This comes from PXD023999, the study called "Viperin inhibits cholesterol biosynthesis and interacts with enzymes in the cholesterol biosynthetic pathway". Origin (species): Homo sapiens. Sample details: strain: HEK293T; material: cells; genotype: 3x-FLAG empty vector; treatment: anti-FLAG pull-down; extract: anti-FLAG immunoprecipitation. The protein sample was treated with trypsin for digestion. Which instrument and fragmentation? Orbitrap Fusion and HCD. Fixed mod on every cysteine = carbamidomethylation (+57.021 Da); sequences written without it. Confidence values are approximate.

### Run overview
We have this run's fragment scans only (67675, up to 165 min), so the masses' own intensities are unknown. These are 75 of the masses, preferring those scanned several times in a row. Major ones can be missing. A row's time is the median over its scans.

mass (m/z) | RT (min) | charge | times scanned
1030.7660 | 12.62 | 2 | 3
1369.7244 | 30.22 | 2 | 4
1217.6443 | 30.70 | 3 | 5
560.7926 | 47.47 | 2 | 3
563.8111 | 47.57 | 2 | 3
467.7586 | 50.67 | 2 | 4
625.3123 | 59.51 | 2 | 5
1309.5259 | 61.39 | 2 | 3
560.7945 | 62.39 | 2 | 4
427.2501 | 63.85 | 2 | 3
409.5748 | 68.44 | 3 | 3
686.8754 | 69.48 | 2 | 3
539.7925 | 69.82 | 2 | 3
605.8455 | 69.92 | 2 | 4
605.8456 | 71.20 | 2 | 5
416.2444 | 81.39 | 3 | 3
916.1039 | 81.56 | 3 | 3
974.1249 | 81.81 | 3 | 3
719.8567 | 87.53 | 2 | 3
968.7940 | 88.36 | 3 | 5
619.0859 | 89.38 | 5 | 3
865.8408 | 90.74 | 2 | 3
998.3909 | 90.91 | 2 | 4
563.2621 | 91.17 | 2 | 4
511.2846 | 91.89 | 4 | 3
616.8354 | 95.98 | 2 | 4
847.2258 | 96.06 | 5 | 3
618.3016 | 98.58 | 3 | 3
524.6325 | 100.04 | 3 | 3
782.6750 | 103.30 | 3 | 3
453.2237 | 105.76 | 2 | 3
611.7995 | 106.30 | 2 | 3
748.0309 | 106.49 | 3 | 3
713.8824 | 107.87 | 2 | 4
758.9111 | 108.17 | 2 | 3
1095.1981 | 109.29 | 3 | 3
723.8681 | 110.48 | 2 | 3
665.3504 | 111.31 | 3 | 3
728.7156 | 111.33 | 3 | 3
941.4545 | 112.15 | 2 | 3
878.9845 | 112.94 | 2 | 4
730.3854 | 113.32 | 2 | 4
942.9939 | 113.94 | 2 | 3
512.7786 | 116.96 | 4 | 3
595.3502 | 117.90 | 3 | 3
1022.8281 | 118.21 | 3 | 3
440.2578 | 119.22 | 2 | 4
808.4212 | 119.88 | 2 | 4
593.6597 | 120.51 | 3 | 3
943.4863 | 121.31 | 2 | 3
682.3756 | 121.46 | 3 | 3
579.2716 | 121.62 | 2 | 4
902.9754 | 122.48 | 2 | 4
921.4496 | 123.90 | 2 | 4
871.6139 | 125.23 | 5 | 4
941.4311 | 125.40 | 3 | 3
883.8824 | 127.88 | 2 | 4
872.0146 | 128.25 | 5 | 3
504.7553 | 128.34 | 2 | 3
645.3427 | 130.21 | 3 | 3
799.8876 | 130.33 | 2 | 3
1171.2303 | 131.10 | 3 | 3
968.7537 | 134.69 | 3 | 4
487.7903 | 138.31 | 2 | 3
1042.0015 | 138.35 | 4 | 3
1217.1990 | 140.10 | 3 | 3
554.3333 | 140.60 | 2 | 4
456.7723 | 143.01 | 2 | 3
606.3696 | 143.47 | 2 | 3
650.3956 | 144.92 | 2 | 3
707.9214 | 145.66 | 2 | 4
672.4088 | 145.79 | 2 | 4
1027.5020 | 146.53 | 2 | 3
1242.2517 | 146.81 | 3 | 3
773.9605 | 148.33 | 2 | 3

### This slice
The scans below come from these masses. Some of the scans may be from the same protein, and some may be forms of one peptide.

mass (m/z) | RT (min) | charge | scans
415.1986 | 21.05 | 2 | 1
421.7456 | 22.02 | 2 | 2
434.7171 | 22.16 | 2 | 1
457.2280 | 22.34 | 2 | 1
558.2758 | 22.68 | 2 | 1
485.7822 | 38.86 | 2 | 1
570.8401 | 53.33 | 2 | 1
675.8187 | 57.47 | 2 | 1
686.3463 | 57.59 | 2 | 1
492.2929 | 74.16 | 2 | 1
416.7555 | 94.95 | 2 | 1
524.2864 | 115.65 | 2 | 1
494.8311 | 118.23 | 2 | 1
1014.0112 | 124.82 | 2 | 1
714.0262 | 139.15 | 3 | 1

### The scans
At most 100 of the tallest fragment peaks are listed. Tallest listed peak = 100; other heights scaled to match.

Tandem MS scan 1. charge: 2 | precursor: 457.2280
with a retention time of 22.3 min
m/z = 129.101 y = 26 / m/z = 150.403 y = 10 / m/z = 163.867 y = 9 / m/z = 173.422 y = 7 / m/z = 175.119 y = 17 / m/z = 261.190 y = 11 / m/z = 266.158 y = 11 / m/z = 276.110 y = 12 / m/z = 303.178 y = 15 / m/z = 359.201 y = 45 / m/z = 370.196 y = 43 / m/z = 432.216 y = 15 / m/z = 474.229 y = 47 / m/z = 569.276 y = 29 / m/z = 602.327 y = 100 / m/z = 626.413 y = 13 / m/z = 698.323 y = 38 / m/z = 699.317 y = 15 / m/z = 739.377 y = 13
Shortlist:
* SSHKDSPR [99%]
From: U2 snRNP-associated SURP motif-containing protein (U2SURP, O15042)
Annotation: [(175.119, "y1"), (266.158, "int. HK"), (359.201, "y3"), (370.196, "y6(2+)"), (474.229, "y4"), (602.327, "y5"), (739.377, "y6")]

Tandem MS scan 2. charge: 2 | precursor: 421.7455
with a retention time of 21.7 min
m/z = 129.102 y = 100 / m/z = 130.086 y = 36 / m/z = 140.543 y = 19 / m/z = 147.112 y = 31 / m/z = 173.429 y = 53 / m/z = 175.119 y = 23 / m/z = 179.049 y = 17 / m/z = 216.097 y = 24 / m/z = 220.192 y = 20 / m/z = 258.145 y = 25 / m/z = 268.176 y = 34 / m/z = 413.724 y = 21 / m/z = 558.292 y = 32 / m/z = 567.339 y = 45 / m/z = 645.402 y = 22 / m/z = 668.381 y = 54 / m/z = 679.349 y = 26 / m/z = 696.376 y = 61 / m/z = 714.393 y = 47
Shortlist:
* KRPANEK [98%]
From: Splicing factor C9orf78 (C9orf78, Q9NZ63)
Annotation: [(129.102, "y1-H2O"), (130.086, "y1-NH3"), (147.112, "y1"), (258.145, "y2-H2O"), (268.176, "b2-NH3"), (558.292, "y5"), (567.339, "b5"), (679.349, "b6-NH3"), (696.376, "b6"), (714.393, "y6")]

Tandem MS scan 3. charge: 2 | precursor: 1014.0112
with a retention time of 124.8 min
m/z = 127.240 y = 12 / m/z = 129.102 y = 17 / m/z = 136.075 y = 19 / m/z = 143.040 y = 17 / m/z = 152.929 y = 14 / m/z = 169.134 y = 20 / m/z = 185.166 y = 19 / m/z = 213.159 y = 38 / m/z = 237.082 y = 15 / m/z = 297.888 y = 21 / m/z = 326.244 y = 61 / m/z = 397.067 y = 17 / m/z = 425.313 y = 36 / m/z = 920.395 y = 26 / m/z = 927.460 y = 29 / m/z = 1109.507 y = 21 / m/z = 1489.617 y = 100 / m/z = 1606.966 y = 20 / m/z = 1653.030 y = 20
Shortlist:
* LVLVLPDVEEQSPESCGR [90%]
From: Germinal-center associated nuclear protein (MCM3AP, O60318)
Annotation: [(185.166, "a2"), (213.159, "b2"), (326.244, "b3"), (425.313, "b4"), (920.395, "y8"), (1489.617, "y13")]

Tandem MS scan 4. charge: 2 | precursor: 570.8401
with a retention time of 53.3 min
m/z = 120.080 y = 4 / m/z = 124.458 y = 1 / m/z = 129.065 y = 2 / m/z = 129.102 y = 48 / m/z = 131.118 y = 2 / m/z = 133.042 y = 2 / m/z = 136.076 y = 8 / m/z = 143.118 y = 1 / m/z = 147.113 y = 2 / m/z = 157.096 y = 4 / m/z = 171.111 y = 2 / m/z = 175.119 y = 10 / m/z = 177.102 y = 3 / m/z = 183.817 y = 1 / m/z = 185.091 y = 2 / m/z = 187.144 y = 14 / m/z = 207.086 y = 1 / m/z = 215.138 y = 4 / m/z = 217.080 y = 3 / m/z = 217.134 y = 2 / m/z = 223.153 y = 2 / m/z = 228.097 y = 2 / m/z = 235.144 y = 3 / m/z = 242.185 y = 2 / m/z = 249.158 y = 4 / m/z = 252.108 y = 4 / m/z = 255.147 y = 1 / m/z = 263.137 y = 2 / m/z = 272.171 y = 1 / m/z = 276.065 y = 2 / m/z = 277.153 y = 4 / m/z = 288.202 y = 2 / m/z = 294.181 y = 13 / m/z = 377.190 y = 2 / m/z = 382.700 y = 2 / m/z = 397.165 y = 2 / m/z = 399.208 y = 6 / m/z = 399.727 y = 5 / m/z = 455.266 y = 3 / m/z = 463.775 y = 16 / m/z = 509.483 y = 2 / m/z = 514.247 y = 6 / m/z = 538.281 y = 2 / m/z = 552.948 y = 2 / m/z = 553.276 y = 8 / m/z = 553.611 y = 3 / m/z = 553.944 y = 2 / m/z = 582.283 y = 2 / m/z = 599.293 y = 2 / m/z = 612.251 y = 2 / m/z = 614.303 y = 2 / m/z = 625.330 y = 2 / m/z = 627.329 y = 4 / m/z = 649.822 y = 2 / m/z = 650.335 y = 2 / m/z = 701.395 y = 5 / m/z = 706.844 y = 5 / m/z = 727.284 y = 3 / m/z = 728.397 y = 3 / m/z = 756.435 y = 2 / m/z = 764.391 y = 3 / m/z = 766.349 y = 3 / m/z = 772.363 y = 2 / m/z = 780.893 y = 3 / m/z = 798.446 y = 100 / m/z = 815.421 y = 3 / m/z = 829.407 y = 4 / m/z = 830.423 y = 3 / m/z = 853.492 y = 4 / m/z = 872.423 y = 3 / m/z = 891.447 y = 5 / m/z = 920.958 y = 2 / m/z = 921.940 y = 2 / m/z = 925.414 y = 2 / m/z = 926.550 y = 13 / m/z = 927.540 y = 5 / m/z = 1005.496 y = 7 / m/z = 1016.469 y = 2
Shortlist:
* TLKPEGNILR [95%]
From: Ribosome biogenesis protein NOP53 (NOP53, Q9NZM5)
Annotation: [(175.119, "y1"), (187.144, "a2"), (215.138, "b2"), (242.185, "int. LK"), (288.202, "y2"), (399.727, "y7(2+)"), (455.266, "y8-NH3(2+)"), (463.775, "y8(2+)"), (701.395, "y6"), (798.446, "y7"), (926.550, "y8")]

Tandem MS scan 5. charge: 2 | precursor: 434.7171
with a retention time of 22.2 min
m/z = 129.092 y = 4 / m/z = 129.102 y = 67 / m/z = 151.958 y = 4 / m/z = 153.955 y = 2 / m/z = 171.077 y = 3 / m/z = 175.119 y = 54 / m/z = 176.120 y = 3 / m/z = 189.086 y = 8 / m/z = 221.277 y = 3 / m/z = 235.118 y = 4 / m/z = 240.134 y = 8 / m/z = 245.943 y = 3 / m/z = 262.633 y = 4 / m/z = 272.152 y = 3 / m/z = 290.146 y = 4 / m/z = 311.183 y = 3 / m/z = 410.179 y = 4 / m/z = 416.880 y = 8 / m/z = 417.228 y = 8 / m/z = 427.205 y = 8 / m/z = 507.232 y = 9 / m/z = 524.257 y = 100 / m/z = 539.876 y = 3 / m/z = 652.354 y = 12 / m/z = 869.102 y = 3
Shortlist:
* SEKPHDR [99%]
From: Cdc42 effector protein 1 (CDC42EP1, Q00587)
Annotation: [(175.119, "y1"), (189.086, "a2"), (235.118, "int. PH"), (262.633, "y4(2+)"), (290.146, "y2"), (410.179, "y3-NH3"), (427.205, "y3"), (507.232, "y4-NH3"), (524.257, "y4"), (652.354, "y5")]

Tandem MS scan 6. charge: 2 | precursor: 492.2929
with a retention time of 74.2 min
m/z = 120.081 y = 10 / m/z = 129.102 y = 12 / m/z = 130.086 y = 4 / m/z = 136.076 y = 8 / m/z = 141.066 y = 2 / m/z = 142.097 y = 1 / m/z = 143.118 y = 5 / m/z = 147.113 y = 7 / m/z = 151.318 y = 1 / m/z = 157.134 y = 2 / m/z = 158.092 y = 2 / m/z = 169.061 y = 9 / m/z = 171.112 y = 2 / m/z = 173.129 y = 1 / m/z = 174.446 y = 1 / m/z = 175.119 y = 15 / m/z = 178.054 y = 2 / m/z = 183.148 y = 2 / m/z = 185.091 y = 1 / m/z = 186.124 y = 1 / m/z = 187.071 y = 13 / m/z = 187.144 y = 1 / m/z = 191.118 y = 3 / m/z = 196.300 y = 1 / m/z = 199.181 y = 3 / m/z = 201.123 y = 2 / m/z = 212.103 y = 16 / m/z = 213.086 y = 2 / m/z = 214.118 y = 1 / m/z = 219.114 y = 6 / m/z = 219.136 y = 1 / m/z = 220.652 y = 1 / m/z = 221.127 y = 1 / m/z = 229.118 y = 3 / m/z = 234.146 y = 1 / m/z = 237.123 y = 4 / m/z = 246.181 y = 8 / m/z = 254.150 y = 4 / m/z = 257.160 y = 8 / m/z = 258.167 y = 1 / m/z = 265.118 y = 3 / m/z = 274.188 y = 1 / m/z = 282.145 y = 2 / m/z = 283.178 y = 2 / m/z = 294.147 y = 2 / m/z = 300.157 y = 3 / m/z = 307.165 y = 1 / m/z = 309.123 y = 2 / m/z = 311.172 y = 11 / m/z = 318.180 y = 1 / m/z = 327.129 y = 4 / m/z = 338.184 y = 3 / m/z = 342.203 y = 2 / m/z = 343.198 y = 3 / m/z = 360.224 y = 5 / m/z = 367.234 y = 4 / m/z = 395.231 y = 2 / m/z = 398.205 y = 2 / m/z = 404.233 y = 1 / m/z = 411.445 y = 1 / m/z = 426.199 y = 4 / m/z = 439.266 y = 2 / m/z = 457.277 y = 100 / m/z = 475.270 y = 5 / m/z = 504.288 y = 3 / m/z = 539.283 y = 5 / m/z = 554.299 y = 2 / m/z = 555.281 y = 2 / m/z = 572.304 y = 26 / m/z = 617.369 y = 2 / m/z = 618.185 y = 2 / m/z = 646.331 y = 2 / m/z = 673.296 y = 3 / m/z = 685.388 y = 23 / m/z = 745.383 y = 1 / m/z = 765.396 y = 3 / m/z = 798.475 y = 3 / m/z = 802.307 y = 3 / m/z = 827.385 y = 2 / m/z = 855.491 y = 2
Shortlist:
* KGPAVWGLR [30%]
* none of these [70%]
From: 5-taurinomethyluridine-[tRNA] synthase subunit MTO1, mitochondrial (MTO1, Q9Y2Z2), if the peptide is right
Annotation: [(158.092, "y1-NH3"), (175.119, "y1"), (186.124, "b2"), (283.178, "b3"), (798.475, "y7"), (855.491, "y8")]
Further peaks fit a co-eluting peptide: EGLLDPNVK, 2+, precursor 492.77. Ions: y1 147.113, b2 187.071, y2 246.181, b3 300.157, y3 360.224, y4 457.277, y5 572.304, y6 685.388

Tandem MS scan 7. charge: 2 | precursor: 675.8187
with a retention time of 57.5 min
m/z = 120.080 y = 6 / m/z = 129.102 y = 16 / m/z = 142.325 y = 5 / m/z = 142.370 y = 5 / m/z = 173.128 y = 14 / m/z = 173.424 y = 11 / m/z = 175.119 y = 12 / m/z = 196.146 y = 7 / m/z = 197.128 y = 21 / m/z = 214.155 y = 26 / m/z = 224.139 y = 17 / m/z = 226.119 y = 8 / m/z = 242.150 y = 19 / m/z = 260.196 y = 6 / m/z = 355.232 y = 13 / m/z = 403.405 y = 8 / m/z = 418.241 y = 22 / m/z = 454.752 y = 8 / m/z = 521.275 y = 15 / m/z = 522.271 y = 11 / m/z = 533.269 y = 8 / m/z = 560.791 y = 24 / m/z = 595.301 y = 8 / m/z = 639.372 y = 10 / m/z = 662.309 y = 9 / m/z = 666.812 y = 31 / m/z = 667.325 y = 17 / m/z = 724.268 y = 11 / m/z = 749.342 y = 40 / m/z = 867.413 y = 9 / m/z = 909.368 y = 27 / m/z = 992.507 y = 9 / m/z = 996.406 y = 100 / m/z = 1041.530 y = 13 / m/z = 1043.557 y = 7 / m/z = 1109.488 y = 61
Shortlist:
* QLISCSEDGSVR [99%]
From: WD repeat-containing protein 41 (WDR41, Q9HAD4)
Annotation: [(175.119, "y1"), (214.155, "a2"), (224.139, "b2-H2O"), (242.150, "b2"), (355.232, "b3"), (418.241, "y4"), (533.269, "y5"), (662.309, "y6"), (666.812, "p-H2O(2+)"), (749.342, "y7"), (909.368, "y8"), (996.406, "y9"), (1109.488, "y10")]

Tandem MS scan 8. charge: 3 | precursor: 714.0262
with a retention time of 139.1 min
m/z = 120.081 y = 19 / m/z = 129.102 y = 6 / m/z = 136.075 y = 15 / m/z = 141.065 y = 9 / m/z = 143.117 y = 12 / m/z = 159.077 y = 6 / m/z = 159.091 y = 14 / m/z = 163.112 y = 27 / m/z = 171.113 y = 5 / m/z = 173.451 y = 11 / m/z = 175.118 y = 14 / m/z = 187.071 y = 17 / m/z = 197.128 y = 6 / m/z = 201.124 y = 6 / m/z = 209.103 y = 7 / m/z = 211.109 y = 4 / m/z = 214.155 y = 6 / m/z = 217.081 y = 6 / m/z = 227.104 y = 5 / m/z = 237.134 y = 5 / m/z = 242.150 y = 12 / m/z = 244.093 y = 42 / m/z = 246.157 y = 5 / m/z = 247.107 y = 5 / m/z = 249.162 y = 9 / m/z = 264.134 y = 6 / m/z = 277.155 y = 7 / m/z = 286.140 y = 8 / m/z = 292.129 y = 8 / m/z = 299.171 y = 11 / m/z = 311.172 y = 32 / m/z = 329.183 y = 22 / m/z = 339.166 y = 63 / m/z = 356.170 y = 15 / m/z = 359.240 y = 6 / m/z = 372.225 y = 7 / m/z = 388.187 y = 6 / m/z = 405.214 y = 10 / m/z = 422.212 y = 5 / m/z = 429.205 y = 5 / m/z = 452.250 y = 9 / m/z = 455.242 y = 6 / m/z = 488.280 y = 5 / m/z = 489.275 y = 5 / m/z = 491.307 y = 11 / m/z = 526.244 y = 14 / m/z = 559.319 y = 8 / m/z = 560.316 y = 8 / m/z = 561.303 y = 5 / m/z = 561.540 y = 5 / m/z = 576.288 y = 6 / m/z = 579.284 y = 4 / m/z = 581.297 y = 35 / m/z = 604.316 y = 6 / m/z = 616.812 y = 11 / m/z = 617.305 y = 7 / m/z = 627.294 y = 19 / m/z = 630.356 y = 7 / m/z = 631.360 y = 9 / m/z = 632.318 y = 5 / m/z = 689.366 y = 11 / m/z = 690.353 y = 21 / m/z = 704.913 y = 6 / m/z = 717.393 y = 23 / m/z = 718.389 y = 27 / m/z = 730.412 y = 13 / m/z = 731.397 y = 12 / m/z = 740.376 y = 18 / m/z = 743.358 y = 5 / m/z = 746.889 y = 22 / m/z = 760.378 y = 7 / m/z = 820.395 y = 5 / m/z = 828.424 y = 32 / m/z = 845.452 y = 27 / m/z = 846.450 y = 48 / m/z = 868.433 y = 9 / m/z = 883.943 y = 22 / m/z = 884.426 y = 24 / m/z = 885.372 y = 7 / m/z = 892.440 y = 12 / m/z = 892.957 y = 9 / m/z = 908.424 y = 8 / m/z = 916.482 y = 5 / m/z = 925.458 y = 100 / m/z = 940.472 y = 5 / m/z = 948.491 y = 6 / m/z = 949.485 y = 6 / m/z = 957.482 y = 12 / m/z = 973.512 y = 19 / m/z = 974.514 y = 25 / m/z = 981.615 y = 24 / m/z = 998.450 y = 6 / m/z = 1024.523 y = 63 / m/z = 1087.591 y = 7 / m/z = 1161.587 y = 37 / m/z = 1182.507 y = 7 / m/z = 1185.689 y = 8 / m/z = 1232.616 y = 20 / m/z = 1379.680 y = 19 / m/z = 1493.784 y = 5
Shortlist:
* ADGLQYIFAHVGQLTGMYR [99%]
From: Pre-mRNA-processing-splicing factor 8 (PRPF8, Q6P2Q9)
Annotation: [(120.081, "imm. F"), (136.075, "imm. Y"), (143.117, "int. GL-CO"), (159.077, "a2"), (171.113, "int. GL"), (175.118, "y1"), (187.071, "b2"), (209.103, "int. AH"), (214.155, "int. LQ-CO"), (237.134, "int. HV"), (242.150, "int. LQ"), (244.093, "b3"), (249.162, "int. YI-CO"), (264.134, "int. QY-CO"), (277.155, "int. YI"), (286.140, "int. DGL"), (292.129, "int. QY"), (299.171, "int. GLQ"), (339.166, "b4-H2O"), (356.170, "int. FAH"), (405.214, "int. LQY"), (422.212, "int. HVGQ"), (455.242, "int. FAHV"), (526.244, "y4"), (581.297, "y10(2+)"), (616.812, "y11(2+)"), (627.294, "y5"), (690.353, "y12(2+)"), (740.376, "y6"), (743.358, "b7-H2O"), (746.889, "y13(2+)"), (828.424, "y14(2+)"), (868.433, "y7"), (883.943, "y15-NH3(2+)"), (892.440, "y15(2+)"), (892.957, "b17-H2O(2+)"), (908.424, "y8-NH3"), (925.458, "y8"), (940.472, "y16-NH3(2+)"), (1024.523, "y9"), (1161.587, "y10"), (1232.616, "y11"), (1379.680, "y12")]

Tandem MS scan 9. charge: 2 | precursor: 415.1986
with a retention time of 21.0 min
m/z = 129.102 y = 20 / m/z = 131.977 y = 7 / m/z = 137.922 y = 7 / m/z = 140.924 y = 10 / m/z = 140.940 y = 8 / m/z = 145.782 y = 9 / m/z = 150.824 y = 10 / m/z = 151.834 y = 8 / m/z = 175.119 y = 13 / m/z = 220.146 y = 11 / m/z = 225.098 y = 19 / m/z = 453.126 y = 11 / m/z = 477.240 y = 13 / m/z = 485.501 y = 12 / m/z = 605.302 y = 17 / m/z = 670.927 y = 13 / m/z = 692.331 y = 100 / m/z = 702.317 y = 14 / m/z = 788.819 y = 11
Shortlist:
* HSQSSQR [99%]
From: MMS19 nucleotide excision repair protein homolog (MMS19, Q96T76)
Annotation: [(175.119, "y1"), (225.098, "b2"), (477.240, "y4"), (605.302, "y5"), (692.331, "y6")]

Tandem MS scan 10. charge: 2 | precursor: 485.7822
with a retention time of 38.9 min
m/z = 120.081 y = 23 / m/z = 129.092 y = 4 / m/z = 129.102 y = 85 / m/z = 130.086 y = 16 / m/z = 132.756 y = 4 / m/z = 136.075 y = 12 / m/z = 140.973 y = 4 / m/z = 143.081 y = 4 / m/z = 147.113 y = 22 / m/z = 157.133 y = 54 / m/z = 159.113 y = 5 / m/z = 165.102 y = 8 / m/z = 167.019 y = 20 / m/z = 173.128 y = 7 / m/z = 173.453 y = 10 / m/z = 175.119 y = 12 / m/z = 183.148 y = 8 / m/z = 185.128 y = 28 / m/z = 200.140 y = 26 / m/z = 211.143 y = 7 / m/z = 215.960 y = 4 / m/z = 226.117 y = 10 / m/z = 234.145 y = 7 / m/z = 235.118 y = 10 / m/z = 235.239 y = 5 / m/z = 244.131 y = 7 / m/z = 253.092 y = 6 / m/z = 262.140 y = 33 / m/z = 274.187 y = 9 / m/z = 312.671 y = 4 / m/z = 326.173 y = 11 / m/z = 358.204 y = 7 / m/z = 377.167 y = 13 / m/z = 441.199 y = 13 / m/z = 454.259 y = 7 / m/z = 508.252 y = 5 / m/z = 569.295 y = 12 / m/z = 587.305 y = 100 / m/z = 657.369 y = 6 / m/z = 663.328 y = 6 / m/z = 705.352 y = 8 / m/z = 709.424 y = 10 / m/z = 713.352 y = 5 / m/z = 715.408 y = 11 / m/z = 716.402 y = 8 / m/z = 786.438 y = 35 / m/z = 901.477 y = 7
Shortlist:
* ALAKPLDDK [99%]
From: MMS19 nucleotide excision repair protein homolog (MMS19, Q96T76)
Annotation: [(129.102, "y1-H2O"), (130.086, "y1-NH3"), (147.113, "y1"), (157.133, "a2"), (183.148, "int. PL-CO"), (185.128, "b2"), (200.140, "int. AK"), (211.143, "int. PL"), (244.131, "y2-H2O"), (262.140, "y2"), (326.173, "int. PLD"), (358.204, "y6(2+)"), (377.167, "y3"), (441.199, "int. PLDD"), (569.295, "y5-H2O"), (587.305, "y5"), (709.424, "b7"), (786.438, "y7")]

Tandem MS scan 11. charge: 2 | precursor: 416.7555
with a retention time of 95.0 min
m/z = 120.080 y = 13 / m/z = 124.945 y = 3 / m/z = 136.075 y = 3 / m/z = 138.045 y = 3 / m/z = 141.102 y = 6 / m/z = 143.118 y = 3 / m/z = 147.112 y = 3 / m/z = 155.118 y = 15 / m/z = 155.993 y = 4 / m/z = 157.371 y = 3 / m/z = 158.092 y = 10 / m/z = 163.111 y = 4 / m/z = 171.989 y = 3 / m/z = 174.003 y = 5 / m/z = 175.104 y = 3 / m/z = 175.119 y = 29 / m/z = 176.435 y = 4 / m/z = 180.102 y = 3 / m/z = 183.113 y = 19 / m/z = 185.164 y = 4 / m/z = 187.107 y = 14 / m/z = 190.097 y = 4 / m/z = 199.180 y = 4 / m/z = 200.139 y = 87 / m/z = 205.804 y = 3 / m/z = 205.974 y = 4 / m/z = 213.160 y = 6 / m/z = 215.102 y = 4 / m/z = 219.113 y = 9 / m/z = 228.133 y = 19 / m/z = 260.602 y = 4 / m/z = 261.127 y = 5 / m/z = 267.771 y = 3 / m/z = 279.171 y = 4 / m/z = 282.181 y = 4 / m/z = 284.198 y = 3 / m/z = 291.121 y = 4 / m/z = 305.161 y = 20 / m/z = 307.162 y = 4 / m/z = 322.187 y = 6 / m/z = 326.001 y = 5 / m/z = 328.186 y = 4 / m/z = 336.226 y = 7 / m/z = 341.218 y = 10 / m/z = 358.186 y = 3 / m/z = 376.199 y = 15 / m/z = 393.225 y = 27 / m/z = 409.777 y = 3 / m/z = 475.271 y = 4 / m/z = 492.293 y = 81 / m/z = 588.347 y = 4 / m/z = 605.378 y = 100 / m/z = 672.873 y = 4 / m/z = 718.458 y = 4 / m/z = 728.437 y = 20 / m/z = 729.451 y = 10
Shortlist:
* NLLVAFR [99%]
From: MMS19 nucleotide excision repair protein homolog (MMS19, Q96T76)
Annotation: [(120.080, "imm. F"), (158.092, "y1-NH3"), (175.119, "y1"), (185.164, "int. LV-CO"), (200.139, "a2"), (213.160, "int. LV"), (219.113, "int. AF"), (228.133, "b2"), (284.198, "int. LVA"), (305.161, "y2-NH3"), (322.187, "y2"), (341.218, "b3"), (376.199, "y3-NH3"), (393.225, "y3"), (475.271, "y4-NH3"), (492.293, "y4"), (588.347, "y5-NH3"), (605.378, "y5"), (718.458, "y6")]

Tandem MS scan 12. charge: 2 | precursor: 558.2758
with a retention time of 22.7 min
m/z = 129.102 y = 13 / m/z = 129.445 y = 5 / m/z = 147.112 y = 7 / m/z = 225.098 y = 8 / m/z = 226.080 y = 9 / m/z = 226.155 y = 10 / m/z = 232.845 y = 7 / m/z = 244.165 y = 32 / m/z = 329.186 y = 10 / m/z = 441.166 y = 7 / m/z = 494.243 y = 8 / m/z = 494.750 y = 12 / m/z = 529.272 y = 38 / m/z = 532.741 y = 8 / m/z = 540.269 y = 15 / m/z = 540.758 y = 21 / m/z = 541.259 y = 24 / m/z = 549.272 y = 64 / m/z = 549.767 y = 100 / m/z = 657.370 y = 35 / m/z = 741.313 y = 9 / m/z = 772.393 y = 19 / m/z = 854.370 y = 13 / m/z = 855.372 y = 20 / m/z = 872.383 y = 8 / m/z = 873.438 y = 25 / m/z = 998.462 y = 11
Shortlist:
* QNTDKGNNPK [99%]
From: Pre-mRNA-processing-splicing factor 8 (PRPF8, Q6P2Q9)
Annotation: [(129.102, "y1-H2O"), (147.112, "y1"), (225.098, "b2-H2O"), (226.080, "b2-NH3"), (226.155, "y2-H2O"), (244.165, "y2"), (329.186, "y6(2+)"), (441.166, "b4-H2O"), (494.243, "y9(2+)"), (529.272, "y5"), (549.272, "p-H2O(2+)"), (549.767, "p-NH3(2+)"), (657.370, "y6"), (741.313, "b7-NH3"), (772.393, "y7"), (854.370, "b8-H2O"), (872.383, "b8"), (873.438, "y8")]

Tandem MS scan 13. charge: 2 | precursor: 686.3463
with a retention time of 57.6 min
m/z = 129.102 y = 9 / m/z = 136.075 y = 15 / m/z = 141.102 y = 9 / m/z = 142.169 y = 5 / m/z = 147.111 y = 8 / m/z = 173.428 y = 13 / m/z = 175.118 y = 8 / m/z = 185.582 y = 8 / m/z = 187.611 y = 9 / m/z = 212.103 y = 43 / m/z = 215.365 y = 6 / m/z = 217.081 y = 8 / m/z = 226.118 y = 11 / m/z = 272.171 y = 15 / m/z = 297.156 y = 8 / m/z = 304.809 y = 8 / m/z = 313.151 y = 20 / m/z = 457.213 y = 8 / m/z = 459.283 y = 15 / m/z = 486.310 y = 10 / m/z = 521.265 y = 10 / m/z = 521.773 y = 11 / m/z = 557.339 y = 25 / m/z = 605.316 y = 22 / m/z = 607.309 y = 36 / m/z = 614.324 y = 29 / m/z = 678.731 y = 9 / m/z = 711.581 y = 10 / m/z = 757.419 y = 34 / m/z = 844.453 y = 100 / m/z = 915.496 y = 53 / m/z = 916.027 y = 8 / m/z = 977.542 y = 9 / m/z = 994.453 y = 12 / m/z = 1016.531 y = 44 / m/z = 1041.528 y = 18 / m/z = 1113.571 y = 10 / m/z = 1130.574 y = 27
Shortlist:
* GSPNTASAEATLPR [99%]
From: Integrator complex assembly factor BRAT1 (BRAT1, Q6PJG6)
Annotation: [(175.118, "y1"), (212.103, "int. PN"), (272.171, "y2"), (313.151, "int. PNT"), (457.213, "b5"), (486.310, "y4"), (557.339, "y5"), (605.316, "y12-H2O(2+)"), (614.324, "y12(2+)"), (757.419, "y7"), (844.453, "y8"), (915.496, "y9"), (1016.531, "y10"), (1113.571, "y11-NH3"), (1130.574, "y11")]

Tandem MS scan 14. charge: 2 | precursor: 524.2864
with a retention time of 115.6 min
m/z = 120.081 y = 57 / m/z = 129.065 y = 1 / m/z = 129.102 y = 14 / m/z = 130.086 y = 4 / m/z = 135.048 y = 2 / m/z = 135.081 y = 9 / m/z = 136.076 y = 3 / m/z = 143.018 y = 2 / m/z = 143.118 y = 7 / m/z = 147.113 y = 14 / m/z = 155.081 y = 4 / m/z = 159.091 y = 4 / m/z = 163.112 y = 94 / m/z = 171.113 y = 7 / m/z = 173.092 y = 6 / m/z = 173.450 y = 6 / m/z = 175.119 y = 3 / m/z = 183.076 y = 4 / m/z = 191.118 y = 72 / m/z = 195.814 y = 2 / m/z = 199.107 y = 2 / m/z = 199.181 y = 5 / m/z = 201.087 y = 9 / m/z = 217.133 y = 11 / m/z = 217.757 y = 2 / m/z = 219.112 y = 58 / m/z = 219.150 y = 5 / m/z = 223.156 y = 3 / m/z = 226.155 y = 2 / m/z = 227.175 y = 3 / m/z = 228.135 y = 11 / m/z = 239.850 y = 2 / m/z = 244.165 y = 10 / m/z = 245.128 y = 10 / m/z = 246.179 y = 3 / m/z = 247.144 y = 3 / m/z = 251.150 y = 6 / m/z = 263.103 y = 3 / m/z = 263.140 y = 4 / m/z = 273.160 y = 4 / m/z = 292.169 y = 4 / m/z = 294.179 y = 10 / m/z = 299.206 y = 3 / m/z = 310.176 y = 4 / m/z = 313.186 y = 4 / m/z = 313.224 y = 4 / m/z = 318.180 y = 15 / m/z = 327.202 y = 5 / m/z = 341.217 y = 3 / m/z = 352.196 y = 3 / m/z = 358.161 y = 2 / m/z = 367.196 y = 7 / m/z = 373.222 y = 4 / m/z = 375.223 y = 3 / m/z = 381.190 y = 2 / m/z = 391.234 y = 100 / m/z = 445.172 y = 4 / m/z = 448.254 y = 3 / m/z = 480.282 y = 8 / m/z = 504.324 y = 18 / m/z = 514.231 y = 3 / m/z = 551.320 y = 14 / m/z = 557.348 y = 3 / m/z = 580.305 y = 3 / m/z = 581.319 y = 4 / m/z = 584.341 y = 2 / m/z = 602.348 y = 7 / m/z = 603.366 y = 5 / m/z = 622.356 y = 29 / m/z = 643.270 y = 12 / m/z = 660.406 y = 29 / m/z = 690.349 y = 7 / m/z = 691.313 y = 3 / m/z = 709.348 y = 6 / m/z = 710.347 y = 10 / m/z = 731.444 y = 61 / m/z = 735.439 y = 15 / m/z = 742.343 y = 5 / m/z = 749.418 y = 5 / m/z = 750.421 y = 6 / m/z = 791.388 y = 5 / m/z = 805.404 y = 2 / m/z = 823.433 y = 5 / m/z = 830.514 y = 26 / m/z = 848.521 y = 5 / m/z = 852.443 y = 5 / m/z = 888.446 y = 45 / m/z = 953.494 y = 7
Shortlist:
* KKMDPGFPK [75%]
* none of these [25%]
From: 72 kDa type IV collagenase (MMP2, P08253), if the peptide is right
Annotation: [(120.081, "imm. F"), (129.102, "y1-H2O"), (130.086, "y1-NH3"), (147.113, "y1"), (226.155, "y2-H2O"), (244.165, "y2"), (273.160, "y5(2+)"), (373.222, "y3-H2O"), (391.234, "y3"), (448.254, "y4"), (791.388, "y7")]
Further peaks fit a co-eluting peptide: EALLAALGYK, 2+, precursor 524.81. Ions: b2 201.087, y2 310.176, y3 367.196, y4 480.282, y5 551.320, y6 622.356, y7 735.439, y8 848.521

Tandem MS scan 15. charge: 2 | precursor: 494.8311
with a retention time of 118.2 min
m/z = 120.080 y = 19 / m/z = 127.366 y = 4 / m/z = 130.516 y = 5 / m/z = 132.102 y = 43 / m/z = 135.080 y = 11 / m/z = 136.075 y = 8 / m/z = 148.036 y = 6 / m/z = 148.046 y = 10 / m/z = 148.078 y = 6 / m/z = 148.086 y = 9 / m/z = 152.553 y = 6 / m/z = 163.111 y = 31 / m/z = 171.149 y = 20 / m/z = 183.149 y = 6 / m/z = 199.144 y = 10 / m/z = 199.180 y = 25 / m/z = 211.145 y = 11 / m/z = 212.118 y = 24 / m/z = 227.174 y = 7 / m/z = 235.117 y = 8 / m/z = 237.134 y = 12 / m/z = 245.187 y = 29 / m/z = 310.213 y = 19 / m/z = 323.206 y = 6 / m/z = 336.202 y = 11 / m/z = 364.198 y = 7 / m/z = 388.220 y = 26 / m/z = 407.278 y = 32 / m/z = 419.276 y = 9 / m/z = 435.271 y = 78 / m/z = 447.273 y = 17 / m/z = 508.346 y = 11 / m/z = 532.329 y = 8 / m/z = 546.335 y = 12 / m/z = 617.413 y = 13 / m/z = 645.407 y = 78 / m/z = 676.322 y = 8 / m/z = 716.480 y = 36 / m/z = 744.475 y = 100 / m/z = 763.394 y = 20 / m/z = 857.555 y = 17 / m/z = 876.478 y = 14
Shortlist:
* VVVHPLVLL [98%]
From: 26S proteasome non-ATPase regulatory subunit 7 (PSMD7, P51665)
Annotation: [(132.102, "y1"), (171.149, "a2"), (183.149, "int. PL-CO"), (199.144, "b2"), (211.145, "int. PL"), (227.174, "y2-H2O"), (235.117, "int. HP"), (237.134, "int. VH"), (245.187, "y2"), (310.213, "int. PLV"), (323.206, "b6(2+)"), (336.202, "int. VVH"), (407.278, "a4"), (435.271, "b4"), (447.273, "int. VHPL"), (532.329, "b5"), (617.413, "a6"), (645.407, "b6"), (716.480, "a7"), (744.475, "b7"), (857.555, "b8")]

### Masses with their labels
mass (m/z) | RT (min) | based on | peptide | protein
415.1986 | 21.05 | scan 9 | HSQSSQR | MMS19
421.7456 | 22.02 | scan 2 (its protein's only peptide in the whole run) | KRPANEK | C9orf78 (rests on one peptide)
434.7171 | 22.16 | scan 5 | SEKPHDR | CDC42EP1
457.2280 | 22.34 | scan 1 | SSHKDSPR | U2SURP
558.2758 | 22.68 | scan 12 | QNTDKGNNPK | PRPF8
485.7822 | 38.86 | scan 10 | ALAKPLDDK | MMS19
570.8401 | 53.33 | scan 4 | TLKPEGNILR | NOP53
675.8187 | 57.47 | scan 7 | QLISCSEDGSVR | WDR41
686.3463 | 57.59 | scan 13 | GSPNTASAEATLPR | BRAT1
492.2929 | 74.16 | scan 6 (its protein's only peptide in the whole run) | KGPAVWGLR (only a guess) | MTO1, if the peptide is right (rests on one peptide)
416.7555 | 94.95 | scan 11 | NLLVAFR | MMS19
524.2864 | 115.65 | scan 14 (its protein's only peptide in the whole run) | KKMDPGFPK (uncertain) | MMP2, if the peptide is right (rests on one peptide)
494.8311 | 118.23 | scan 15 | VVVHPLVLL | PSMD7
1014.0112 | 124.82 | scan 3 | LVLVLPDVEEQSPESCGR | MCM3AP
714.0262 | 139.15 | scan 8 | ADGLQYIFAHVGQLTGMYR | PRPF8

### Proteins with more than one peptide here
- Scans 8 and 12: 2 peptides of Pre-mRNA-processing-splicing factor 8 (PRPF8, Q6P2Q9). These scans cover residues 575-593 and 2240-2249 of its 2335 residues.
- Scans 9, 10 and 11: 3 peptides of MMS19 nucleotide excision repair protein homolog (MMS19, Q96T76). These scans cover residues 189-195, 404-410 and 999-1007 of its 1030 residues.